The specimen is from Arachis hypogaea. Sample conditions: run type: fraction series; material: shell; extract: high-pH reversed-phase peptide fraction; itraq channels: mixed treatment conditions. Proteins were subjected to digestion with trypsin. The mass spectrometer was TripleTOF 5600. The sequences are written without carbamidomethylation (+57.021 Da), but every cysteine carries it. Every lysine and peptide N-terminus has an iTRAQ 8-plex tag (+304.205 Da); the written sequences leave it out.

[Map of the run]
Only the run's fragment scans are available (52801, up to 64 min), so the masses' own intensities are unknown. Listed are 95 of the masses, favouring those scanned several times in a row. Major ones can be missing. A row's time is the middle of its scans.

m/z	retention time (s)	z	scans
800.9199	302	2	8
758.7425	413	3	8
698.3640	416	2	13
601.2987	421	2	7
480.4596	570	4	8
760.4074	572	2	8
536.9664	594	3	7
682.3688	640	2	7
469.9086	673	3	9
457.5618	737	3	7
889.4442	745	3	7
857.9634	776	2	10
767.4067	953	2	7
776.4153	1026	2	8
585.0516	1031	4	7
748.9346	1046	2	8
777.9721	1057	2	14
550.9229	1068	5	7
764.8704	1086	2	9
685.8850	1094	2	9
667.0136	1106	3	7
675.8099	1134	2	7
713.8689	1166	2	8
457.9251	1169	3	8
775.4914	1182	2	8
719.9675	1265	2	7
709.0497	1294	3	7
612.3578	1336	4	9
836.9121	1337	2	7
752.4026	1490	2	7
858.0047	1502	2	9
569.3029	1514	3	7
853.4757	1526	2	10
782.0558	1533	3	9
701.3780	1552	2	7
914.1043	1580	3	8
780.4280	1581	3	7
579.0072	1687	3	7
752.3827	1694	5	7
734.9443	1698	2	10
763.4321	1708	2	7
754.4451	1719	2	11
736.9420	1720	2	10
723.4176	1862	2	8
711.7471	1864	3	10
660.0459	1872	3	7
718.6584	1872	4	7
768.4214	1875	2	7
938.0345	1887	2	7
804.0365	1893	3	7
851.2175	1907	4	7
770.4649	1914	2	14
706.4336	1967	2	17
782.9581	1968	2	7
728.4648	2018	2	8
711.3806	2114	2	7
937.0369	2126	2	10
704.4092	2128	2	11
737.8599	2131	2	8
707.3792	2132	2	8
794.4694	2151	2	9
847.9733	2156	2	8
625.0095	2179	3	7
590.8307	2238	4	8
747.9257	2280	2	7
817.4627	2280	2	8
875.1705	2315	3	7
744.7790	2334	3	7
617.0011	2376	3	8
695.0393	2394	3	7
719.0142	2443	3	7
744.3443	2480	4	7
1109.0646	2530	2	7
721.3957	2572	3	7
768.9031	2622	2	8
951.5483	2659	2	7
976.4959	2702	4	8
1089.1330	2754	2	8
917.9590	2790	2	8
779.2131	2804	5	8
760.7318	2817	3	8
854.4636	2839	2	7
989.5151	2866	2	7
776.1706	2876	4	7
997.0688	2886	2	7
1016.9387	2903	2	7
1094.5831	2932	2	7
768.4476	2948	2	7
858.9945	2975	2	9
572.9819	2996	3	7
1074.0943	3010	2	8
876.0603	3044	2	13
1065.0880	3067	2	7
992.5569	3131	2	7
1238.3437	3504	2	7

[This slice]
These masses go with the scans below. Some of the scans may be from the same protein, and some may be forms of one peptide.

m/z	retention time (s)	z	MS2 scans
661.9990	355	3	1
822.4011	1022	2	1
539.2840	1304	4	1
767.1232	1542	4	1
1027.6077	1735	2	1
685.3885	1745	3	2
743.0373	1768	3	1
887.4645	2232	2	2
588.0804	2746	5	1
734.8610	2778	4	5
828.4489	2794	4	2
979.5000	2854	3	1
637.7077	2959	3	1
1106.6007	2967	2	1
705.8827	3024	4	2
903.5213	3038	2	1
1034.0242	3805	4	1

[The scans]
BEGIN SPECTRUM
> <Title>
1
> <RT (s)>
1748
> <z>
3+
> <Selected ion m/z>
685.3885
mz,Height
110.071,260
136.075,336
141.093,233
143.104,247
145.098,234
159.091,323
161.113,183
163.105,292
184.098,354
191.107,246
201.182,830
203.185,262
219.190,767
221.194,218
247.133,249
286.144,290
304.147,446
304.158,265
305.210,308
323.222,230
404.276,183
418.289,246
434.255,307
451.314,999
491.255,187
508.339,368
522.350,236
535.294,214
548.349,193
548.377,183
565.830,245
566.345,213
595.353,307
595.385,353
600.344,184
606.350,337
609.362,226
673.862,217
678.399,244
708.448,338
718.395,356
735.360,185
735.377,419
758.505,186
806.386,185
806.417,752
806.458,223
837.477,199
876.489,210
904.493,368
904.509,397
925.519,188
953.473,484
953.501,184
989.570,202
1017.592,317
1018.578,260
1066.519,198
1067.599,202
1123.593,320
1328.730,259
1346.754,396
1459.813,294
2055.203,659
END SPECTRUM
What each peak is: 451.314 y1 +K, 508.339 y2 +G, 708.448 y4 +LS, 904.493 b4, 1017.592 b5 +L, 565.830 b6 2+ +L, 609.362 b7 2+ +S, 1346.754 b8 +E, 673.862 b8 2+, 1459.813 b9 +L, 600.344 b7-H2O 2+, 1328.730 b8-H2O, 159.091 imm. W, 305.210 intact tag
Potential peptides:
1. RQEWLLSELSGK - 99%

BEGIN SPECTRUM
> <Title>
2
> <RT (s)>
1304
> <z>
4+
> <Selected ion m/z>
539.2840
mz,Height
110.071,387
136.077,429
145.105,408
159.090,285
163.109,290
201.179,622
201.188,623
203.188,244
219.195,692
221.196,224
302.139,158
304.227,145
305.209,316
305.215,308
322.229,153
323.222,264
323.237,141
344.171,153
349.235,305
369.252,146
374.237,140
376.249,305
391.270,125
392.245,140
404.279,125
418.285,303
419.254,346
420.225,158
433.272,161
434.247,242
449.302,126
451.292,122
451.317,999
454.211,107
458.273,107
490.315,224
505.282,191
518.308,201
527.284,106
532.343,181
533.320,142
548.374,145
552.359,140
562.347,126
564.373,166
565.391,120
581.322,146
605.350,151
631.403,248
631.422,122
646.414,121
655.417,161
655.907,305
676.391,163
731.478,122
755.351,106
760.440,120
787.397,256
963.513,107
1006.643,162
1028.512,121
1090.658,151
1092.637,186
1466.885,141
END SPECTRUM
What each peak is: none made
Potential peptides: none found

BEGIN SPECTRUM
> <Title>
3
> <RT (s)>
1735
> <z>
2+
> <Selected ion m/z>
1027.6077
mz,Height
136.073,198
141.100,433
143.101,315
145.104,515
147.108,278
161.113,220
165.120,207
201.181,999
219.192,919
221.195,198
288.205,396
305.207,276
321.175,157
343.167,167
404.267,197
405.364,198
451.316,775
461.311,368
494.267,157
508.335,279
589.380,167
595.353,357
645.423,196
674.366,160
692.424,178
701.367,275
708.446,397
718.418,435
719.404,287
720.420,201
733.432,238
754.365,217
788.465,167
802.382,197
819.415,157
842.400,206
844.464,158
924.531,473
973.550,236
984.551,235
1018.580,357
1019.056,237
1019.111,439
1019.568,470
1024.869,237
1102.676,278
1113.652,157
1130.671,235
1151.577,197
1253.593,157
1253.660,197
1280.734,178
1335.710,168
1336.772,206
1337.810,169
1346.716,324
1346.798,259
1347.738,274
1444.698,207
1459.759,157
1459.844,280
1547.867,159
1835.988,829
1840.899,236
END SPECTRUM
Same neutral mass as scan 1, in a different charge state and at about the same time. Shared peaks include that scan's b9, y1, y2 and y4.
What each peak is: 451.316 y1 +K, 508.335 y2 +G, 708.446 y4 +LS, 924.531 y6 +SE, 1336.772 y9 +WLL, 461.311 b1 +R, 589.380 b2 +Q, 718.418 b3 +E, 1130.671 b6 +WLL, 1346.716 b8 +SE, 1459.844 b9 +L, 1113.652 b6-NH3, 1018.580 p-H2O 2+
Potential peptides:
1. RQEWLLSELSGK - 99%

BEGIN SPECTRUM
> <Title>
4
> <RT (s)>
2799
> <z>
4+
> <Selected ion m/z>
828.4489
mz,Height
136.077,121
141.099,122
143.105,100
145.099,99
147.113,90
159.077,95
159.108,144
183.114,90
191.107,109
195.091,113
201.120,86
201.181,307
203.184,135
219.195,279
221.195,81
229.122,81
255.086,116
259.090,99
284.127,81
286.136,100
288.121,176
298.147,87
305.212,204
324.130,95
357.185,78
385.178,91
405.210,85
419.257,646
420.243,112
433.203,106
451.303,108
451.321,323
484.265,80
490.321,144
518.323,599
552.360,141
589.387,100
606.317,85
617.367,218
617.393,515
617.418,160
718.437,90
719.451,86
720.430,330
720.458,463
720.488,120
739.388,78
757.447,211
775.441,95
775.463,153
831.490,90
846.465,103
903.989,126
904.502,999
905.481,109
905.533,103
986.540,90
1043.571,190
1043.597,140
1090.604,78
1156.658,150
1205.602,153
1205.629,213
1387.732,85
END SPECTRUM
What each peak is: 451.321 y1 +K, 552.360 y2 +T, 720.458 y4 +PA, 986.540 y6 +HE, 1043.571 y7 +G, 1156.658 y8 +I, 846.465 y13 2+, 903.989 y14 2+ +N[Deamidated], 419.257 b1 +N, 518.323 b2 +V, 617.393 b3 +V, 718.437 b4 +T, 775.463 b5 +G, 904.502 b6 +E, 1090.604 b8 +VS, 1205.629 b9 +D, 831.490 y5-H2O, 757.447 b5-H2O, 1387.732 b11-H2O, 490.321 a2, 589.387 a3, 159.077 internal-TG, 288.121 internal-TGE, 324.130 internal-GHE, 305.212 intact tag
Potential peptides:
1. NVVTGEVSDLSVN[Deamidated]GLFFAIGHEPATK - 90%

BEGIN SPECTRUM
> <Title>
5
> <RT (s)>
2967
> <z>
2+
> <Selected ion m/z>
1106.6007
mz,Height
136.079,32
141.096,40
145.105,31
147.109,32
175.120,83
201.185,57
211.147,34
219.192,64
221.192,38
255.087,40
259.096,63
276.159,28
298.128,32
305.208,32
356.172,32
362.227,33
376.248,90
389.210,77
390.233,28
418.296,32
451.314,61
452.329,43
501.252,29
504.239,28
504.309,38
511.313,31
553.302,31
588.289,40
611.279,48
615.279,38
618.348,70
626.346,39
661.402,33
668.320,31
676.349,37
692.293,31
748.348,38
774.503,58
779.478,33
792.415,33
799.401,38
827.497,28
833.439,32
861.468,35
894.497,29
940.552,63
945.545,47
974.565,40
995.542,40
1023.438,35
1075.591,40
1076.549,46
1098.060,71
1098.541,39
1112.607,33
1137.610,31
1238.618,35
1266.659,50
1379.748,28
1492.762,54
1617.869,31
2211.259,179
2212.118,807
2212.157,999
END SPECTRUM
What each peak is: 175.120 y1 +R, 389.210 y3 +VD, 504.239 y4 +D, 1137.610 y9, 1266.659 y10 +E, 1379.748 y11 +L, 376.248 b1 +A, 504.309 b2 +Q, 618.348 b3 +N, 833.439 b5 +TN, 1238.618 b8 +LEY, 1098.060 p-NH3 2+, 2212.157 p
Potential peptides:
1. AQNTNLEYLLMLDVDR - 90%

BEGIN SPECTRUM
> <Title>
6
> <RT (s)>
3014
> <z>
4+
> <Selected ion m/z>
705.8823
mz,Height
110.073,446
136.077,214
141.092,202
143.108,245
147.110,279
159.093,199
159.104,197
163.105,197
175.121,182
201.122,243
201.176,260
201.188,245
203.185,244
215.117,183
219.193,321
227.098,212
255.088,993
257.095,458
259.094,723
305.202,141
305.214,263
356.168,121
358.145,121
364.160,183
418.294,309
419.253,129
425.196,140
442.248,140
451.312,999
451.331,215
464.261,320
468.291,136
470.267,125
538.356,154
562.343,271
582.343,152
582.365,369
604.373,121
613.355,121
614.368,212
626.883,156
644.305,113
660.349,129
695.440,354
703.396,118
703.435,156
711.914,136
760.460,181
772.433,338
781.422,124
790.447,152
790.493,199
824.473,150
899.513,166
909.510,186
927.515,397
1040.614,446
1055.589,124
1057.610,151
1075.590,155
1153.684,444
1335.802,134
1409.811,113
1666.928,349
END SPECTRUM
What each peak is: 451.312 y1 +K, 582.365 y2 +M, 695.440 y3 +I, 824.473 y4 +E, 418.294 b1 +L, 604.373 b3 +GE, 703.435 b4 +V, 790.447 b5 +S, 927.515 b6 +H, 464.261 b6 2+, 1040.614 b7 +I, 1153.684 b8 +I, 626.883 b9 2+ +V, 1666.928 b13, 909.510 b6-H2O, 1335.802 b10-H2O, 711.914 b11-H2O 2+, 358.145 internal-PEM, 110.073 imm. H, 305.214 intact tag
Potential peptides:
1. LGEVSHIIVTSPEMAQEIMK - 99%

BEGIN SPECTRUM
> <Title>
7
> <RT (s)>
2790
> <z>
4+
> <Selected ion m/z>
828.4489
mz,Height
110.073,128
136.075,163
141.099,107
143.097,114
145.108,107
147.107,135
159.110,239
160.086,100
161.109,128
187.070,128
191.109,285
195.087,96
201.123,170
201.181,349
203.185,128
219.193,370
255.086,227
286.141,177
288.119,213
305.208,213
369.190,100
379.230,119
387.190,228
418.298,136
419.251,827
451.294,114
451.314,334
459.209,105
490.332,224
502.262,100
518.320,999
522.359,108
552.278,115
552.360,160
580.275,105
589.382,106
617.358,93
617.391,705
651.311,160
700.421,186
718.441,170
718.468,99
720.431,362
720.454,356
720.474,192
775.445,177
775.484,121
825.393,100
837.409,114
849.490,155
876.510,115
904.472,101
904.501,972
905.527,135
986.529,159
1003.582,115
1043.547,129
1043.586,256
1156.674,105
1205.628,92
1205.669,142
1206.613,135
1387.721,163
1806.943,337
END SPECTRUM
Same precursor as scan 4 and at about the same time. Shared peaks include that scan's b4, b6, b9, y1, y2, y4, y7 and y8.
What each peak is: 451.314 y1 +K, 552.360 y2 +T, 720.454 y4 +PA, 849.490 y5 +E, 1043.586 y7 +GH, 1156.674 y8 +I, 1806.943 y14, 419.251 b1 +N, 518.320 b2 +V, 617.391 b3 +V, 718.441 b4 +T, 904.501 b6 +GE, 1003.582 b7 +V, 1205.628 b9 +SD, 700.421 b4-H2O, 986.529 b7-NH3, 1387.721 b11-H2O, 490.332 a2, 876.510 a6, 187.070 internal-GE, 195.087 internal-GH, 201.123 internal-VT, 286.141 internal-GEV, 288.119 internal-TGE, 110.073 imm. H
Potential peptides:
1. NVVTGEVSDLSVN[Deamidated]GLFFAIGHEPATK - 65%
2. NVVTGEVSDLSVNGLFFAIGHEPATK selected as M+1 - 25%
A deamidated peptide is hard to tell from a heavier isotope of the unmodified one.

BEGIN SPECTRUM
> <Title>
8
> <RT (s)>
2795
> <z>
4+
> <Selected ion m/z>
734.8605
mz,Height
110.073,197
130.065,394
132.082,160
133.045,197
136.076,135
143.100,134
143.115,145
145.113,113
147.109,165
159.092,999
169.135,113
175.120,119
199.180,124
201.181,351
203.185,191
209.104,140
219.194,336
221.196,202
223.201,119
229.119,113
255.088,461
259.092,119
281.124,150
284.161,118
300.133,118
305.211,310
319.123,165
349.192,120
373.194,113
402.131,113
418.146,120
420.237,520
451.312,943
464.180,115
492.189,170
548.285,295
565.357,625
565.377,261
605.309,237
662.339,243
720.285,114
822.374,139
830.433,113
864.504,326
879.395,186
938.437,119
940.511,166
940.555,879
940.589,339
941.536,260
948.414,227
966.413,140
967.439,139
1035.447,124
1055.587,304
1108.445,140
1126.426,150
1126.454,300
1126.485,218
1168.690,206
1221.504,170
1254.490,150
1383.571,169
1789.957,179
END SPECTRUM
What each peak is: 451.312 y1 +K, 565.357 y2 +N, 864.504 y5 +EGI, 420.237 b1 +D, 548.285 b2 +Q, 605.309 b3 +G, 662.339 b4 +G, 822.374 b5 +C, 879.395 b6 +G, 966.413 b7 +S, 1126.454 b8 +C, 1383.571 b10 +WA, 948.414 b7-H2O, 1108.445 b8-H2O, 159.092 imm. W, 305.211 intact tag
Potential peptides:
1. DQGGCGSCWAFSTIAAVEGINK - 99%

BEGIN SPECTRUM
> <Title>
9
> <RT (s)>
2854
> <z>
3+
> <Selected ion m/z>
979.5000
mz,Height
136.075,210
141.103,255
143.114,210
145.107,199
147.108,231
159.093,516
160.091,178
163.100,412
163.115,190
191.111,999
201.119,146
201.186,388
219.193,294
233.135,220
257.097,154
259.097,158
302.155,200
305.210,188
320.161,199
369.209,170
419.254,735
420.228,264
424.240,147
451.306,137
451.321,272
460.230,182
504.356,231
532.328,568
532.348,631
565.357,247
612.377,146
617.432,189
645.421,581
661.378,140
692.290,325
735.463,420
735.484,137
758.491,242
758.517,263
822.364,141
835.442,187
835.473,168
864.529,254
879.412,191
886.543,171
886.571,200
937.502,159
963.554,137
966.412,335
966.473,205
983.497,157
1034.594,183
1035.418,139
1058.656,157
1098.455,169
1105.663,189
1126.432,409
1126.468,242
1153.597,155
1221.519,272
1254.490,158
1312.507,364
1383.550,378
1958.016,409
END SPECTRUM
The same neutral mass as scan 8, at another charge. Recurring here: that scan's b5, b7, b8, b10, y1 and y2.
What each peak is: 451.321 y1 +K, 565.357 y2 +N, 735.463 y4 +GI, 963.554 y6 +VE, 1034.594 y7 +A, 1105.663 y8 +A, 822.364 b5, 966.412 b7 +GS, 1126.468 b8 +C, 1312.507 b9 +W, 1383.550 b10 +A, 424.240 y5-NH3 2+, 1098.455 a8, 159.093 imm. W, 305.210 intact tag
Potential peptides:
1. DQGGCGSCWAFSTIAAVEGINK - 90%

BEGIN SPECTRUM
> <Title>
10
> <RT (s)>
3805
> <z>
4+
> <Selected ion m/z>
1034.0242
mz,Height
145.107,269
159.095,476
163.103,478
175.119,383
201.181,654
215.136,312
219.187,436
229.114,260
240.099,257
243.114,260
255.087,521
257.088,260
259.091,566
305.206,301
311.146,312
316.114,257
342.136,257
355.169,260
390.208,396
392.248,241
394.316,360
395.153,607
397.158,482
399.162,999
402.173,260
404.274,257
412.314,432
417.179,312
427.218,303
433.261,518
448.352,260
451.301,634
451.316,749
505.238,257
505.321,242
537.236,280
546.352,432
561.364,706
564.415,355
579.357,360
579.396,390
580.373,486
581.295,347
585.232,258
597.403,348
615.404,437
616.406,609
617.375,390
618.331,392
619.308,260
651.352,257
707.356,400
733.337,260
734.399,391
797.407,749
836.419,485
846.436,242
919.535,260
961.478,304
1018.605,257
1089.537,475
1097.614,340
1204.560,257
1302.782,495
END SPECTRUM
What each peak is: 175.119 y1 +R, 390.208 y3 +SQ, 505.238 y4 +D, 618.331 y5 +L, 733.337 y6 +D, 846.436 y7 +I, 546.352 b2 +QL, 1018.605 b6, 1302.782 b9 +GNI, 615.404 a3
Potential peptides:
1. QLPYLVGNIVEILEMNPEDEAEEDGANIDLDSQR - 90%

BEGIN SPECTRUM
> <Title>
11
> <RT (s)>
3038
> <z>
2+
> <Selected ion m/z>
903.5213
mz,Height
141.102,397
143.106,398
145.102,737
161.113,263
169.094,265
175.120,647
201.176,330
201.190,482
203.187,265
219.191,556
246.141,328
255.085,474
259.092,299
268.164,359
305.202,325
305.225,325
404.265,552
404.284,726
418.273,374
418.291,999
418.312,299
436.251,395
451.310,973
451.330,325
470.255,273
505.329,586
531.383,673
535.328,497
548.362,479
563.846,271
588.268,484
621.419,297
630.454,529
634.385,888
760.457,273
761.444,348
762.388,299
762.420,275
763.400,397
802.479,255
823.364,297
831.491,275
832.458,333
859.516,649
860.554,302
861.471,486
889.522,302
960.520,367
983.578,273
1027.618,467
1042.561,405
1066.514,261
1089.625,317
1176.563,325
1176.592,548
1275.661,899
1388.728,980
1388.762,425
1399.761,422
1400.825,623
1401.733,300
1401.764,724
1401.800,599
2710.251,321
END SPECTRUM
What each peak is: 175.120 y1 +R, 960.520 y8, 1176.592 y10 +SE, 1275.661 y11 +V, 531.383 b2 +LL, 630.454 b3 +V
Potential peptides:
1. LLVSEELLPFGER - 90%

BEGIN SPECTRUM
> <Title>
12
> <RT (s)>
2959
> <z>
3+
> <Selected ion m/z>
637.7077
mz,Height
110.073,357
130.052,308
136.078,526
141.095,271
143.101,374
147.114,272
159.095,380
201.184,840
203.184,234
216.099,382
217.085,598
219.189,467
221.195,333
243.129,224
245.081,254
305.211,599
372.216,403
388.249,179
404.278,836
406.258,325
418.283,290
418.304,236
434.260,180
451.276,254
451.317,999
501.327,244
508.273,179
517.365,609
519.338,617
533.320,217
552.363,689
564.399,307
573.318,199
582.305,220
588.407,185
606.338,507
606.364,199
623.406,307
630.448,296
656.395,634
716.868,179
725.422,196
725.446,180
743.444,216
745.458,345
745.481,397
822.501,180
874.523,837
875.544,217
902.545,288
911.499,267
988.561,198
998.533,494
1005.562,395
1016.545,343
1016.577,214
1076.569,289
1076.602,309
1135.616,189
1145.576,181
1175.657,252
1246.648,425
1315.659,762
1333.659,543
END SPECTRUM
What each peak is: 451.317 y1 +K, 552.363 y2 +T, 623.406 y3 +A, 418.283 y5 2+ +VI, 404.278 b1 +V, 517.365 b2 +L, 630.448 b3 +L, 745.481 b4 +D, 874.523 b5 +E, 1005.562 b6 +M, 1076.602 b7 +A, 1175.657 b8 +V, 305.211 intact tag
Potential peptides:
1. VLLDEMAVIATK - 99%

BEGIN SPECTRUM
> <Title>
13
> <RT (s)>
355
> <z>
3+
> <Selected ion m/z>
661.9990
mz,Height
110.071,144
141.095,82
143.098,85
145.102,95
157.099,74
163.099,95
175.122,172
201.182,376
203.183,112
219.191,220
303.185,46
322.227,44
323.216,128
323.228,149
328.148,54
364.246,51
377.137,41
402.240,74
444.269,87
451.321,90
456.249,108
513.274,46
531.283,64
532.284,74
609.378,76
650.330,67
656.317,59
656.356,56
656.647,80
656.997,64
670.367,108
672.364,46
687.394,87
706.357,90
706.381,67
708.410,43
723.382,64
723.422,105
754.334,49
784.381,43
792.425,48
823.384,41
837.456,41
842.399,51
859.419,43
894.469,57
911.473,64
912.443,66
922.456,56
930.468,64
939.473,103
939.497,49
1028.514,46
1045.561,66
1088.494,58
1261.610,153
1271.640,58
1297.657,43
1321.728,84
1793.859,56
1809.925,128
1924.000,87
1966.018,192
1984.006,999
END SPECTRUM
What each peak is: 402.240 y3 +VQR, 531.283 y4 +E, 687.394 y5 +R, 1261.610 y11, 723.422 b3 +RFD, 939.473 b5 +SE, 1297.657 b9, 1809.925 b13, 513.274 y4-H2O, 670.367 y5-NH3, 842.399 y7-NH3, 1028.514 y9-NH3, 706.381 b3-NH3, 792.425 b4-H2O, 922.456 b5-NH3, 1984.006 p
Potential peptides:
1. RFDSEVSGDREVQR - 90%

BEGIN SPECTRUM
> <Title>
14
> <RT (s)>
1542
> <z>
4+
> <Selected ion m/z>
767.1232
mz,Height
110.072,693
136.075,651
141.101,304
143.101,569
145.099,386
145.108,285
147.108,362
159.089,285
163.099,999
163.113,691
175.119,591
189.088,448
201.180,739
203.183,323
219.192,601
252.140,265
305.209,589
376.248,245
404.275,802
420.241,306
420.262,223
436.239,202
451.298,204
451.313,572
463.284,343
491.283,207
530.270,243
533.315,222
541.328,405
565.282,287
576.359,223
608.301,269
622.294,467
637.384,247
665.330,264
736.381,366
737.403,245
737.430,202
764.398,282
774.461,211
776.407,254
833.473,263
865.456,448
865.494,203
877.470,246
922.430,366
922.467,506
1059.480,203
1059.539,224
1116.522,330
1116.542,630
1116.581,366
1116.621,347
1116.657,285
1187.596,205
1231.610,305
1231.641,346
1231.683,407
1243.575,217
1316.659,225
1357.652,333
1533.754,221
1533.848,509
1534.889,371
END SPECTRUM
What each peak is: 175.119 y1 +R, 865.456 y6, 922.467 b6, 1059.539 b7 +H, 530.270 b7 2+, 1116.542 b8 +G, 608.301 b9 2+ +V, 110.072 imm. H, 136.075 imm. Y, 159.089 imm. W
Potential peptides:
1. CGTALDHGVAAVGYGSEGGHEYWIVR - 60%
2. anything else - 40%

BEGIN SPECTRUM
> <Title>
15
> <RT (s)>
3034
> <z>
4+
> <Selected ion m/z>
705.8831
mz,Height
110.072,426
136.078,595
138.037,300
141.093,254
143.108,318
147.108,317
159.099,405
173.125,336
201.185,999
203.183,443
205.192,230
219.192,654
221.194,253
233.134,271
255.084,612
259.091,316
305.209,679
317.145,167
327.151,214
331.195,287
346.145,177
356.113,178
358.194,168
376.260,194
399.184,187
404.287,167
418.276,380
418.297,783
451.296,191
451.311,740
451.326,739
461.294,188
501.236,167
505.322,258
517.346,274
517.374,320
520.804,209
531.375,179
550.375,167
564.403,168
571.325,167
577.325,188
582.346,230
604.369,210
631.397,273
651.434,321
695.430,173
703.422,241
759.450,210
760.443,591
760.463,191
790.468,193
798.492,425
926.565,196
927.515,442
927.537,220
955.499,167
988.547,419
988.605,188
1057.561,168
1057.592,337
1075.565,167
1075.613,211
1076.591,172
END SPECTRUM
The same precursor as scan 6 and at about the same time. The peaks in common include that scan's b1, b3, b4, b6, y1 and y3.
What each peak is: 451.311 y1 +K, 695.430 y3 +IM, 418.297 b1 +L, 604.369 b3 +GE, 703.422 b4 +V, 790.468 b5 +S, 927.515 b6 +H, 520.804 b7 2+ +I, 760.443 b12-H2O 2+, 110.072 imm. H, 305.209 intact tag
Potential peptides:
1. LGEVSHIIVTSPEMAQEIMK - 90%

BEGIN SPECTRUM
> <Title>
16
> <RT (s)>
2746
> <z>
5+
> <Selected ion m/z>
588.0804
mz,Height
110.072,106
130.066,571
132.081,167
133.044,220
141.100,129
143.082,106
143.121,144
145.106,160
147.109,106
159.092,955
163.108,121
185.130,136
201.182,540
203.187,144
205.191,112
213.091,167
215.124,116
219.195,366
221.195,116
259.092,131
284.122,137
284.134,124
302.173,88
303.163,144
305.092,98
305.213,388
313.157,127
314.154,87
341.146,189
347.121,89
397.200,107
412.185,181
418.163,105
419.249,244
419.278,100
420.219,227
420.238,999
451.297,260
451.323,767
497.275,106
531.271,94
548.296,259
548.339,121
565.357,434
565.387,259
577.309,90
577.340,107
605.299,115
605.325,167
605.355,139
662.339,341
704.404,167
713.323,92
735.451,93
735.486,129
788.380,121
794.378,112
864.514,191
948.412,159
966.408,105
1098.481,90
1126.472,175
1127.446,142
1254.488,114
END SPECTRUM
The same neutral mass as scan 8, at another charge. The peaks in common include scan 8's b1, b2, b4, b7, b8, y1, y2 and y5.
What each peak is: 451.323 y1 +K, 565.357 y2 +N, 864.514 y5 +EGI, 420.238 b1 +D, 548.296 b2 +Q, 605.325 b3 +G, 662.339 b4 +G, 966.408 b7 +CGS, 1126.472 b8 +C, 548.339 y2-NH3, 531.271 b2-NH3, 948.412 b7-H2O, 302.173 internal-STI, 305.092 internal-CGS, 133.044 imm. C(cam), 159.092 imm. W, 305.213 intact tag
Potential peptides:
1. DQGGCGSCWAFSTIAAVEGINK - 90%

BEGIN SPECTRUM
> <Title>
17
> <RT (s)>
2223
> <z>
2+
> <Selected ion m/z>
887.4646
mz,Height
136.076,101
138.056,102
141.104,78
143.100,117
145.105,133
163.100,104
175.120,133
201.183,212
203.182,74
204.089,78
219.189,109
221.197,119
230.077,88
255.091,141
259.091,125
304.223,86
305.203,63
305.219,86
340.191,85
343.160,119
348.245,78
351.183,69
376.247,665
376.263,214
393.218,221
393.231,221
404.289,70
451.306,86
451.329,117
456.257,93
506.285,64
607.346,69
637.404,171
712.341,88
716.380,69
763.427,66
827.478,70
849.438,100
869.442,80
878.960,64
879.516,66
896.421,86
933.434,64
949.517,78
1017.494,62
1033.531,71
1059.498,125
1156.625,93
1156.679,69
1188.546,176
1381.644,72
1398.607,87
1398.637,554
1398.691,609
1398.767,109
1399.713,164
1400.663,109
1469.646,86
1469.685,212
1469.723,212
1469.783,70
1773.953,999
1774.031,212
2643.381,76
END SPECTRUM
What each peak is: 175.120 y1 +R, 393.231 y3 +AF, 896.421 y8, 1059.498 y9 +Y, 1188.546 y10 +E, 1398.691 y12 +PL, 376.247 b1 +A, 1381.644 y12-NH3, 878.960 p-NH3 2+, 340.191 internal-PLE, 136.076 imm. Y
Potential peptides:
1. APLEYTGMVDAFR - 99%

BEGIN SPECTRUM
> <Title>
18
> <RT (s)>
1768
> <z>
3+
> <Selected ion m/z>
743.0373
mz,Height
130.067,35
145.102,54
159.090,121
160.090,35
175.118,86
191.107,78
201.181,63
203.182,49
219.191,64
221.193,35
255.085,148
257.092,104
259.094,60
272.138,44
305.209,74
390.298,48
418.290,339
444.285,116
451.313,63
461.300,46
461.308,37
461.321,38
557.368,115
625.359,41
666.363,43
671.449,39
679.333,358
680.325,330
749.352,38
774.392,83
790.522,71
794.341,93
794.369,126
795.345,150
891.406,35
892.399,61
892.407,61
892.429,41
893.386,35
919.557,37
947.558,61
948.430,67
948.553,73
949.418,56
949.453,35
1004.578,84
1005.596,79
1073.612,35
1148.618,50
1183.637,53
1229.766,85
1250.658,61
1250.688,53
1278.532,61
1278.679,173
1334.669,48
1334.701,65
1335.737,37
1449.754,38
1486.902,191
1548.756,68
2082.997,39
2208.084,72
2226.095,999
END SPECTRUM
What each peak is: 175.118 y1 +R, 679.333 y5, 794.369 y6 +N[Deamidated], 891.406 y7 +P, 948.430 y8 +G, 1278.532 y12, 461.308 b1 +R, 671.449 b3 +LP, 947.558 b5 +FE, 1004.578 b6 +G, 1148.618 b8 +SG, 1334.701 b10 +EG, 272.138 y2-NH3, 557.368 b2-NH3, 1073.612 b7-H2O, 919.557 a5, 159.090 imm. W, 305.209 intact tag, 892.407 y7 13C, 948.553 b5 13C
Potential peptides:
1. RLPFEGSGEGPN[Deamidated]GFWNR selected as M+2 - 90%

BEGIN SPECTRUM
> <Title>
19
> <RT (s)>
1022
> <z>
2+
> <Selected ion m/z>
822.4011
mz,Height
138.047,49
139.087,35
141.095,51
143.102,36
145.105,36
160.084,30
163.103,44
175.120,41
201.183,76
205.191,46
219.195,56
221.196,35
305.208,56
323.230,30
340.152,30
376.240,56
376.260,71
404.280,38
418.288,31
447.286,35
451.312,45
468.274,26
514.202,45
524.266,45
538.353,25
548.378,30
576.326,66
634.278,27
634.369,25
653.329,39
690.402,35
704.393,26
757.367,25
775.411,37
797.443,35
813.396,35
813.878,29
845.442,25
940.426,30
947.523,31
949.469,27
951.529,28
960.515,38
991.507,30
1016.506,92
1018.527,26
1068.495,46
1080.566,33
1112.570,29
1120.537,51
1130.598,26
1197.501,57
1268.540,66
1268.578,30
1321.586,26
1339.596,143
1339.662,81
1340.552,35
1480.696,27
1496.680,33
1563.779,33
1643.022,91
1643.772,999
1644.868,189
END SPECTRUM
What each peak is: 175.120 y1 +R, 524.266 y3 +WY, 940.426 y7, 1068.495 y8 +Q, 1197.501 y9 +E, 1268.540 y10 +A, 447.286 b2 +AA, 576.326 b3 +E, 704.393 b4 +Q, 775.411 b5 +A, 991.507 b7 +SE, 1120.537 b8 +E, 845.442 b6-NH3, 813.396 p-H2O 2+, 813.878 p-NH3 2+
Potential peptides:
1. AAEQASEEWYR - 99%

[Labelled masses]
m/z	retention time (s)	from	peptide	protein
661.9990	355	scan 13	RFDSEVSGDREVQR	AAA+ ATPase domain-containing protein (A0A444YJW3)
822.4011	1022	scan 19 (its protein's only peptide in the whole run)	AAEQASEEWYR	Membrane-associated 30 kDa protein (A0A445A929) (rests on one peptide)
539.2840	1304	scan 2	no label	-
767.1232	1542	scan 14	CGTALDHGVAAVGYGSEGGHEYWIVR (uncertain)	a variant or close relative of Cysteine proteinase (A0A445CXS3), if the peptide is right
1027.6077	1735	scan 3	RQEWLLSELSGK	phosphoenolpyruvate carboxylase (A0A445ACW6)
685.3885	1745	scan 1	RQEWLLSELSGK	phosphoenolpyruvate carboxylase (A0A445ACW6)
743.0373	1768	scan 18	RLPFEGSGEGPN[Deamidated]GFWNR selected as M+2	Thioredoxin reductase (A0A444WV29)
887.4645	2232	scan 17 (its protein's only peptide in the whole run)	APLEYTGMVDAFR	Mitochondrial adenine nucleotide transporter (A0A444YKZ2) (rests on one peptide)
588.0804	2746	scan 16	DQGGCGSCWAFSTIAAVEGINK	Cysteine proteinase (A0A445CXS3)
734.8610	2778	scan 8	DQGGCGSCWAFSTIAAVEGINK	Cysteine proteinase (A0A445CXS3)
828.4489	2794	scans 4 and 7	NVVTGEVSDLSVN[Deamidated]GLFFAIGHEPATK	Thioredoxin reductase (A0A444WV29)
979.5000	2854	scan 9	DQGGCGSCWAFSTIAAVEGINK	Cysteine proteinase (A0A445CXS3)
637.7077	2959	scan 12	VLLDEMAVIATK	phosphoenolpyruvate carboxylase (A0A445ACW6)
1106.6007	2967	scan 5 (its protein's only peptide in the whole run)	AQNTNLEYLLMLDVDR	Alpha-L-arabinofuranosidase B arabinose-binding domain-containing protein (A0A445A9K8) (rests on one peptide)
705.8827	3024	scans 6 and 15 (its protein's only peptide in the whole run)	LGEVSHIIVTSPEMAQEIMK	Cytochrome P450 (A0A444YFF6) (rests on one peptide)
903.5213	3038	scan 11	LLVSEELLPFGER	phosphoenolpyruvate carboxylase (A0A445ACW6)
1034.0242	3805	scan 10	QLPYLVGNIVEILEMNPEDEAEEDGANIDLDSQR	AAA+ ATPase domain-containing protein (A0A444YJW3)

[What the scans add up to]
- Scans 1, 3, 11 and 12: 3 peptides of phosphoenolpyruvate carboxylase (Ahy_B02g057774, A0A445ACW6). These scans cover residues 483-494, 712-723 and 844-856 of its 968 residues.
- Scans 4, 7 and 18: 2 peptides of Thioredoxin reductase (Ahy_Scaffold1g107240, A0A444WV29). These scans cover residues 163-179 and 274-299 of its 370 residues.
- Scans 10 and 13: 2 peptides of AAA+ ATPase domain-containing protein (Ahy_B06g081011, A0A444YJW3). These scans cover residues 84-117 and 295-308 of its 439 residues.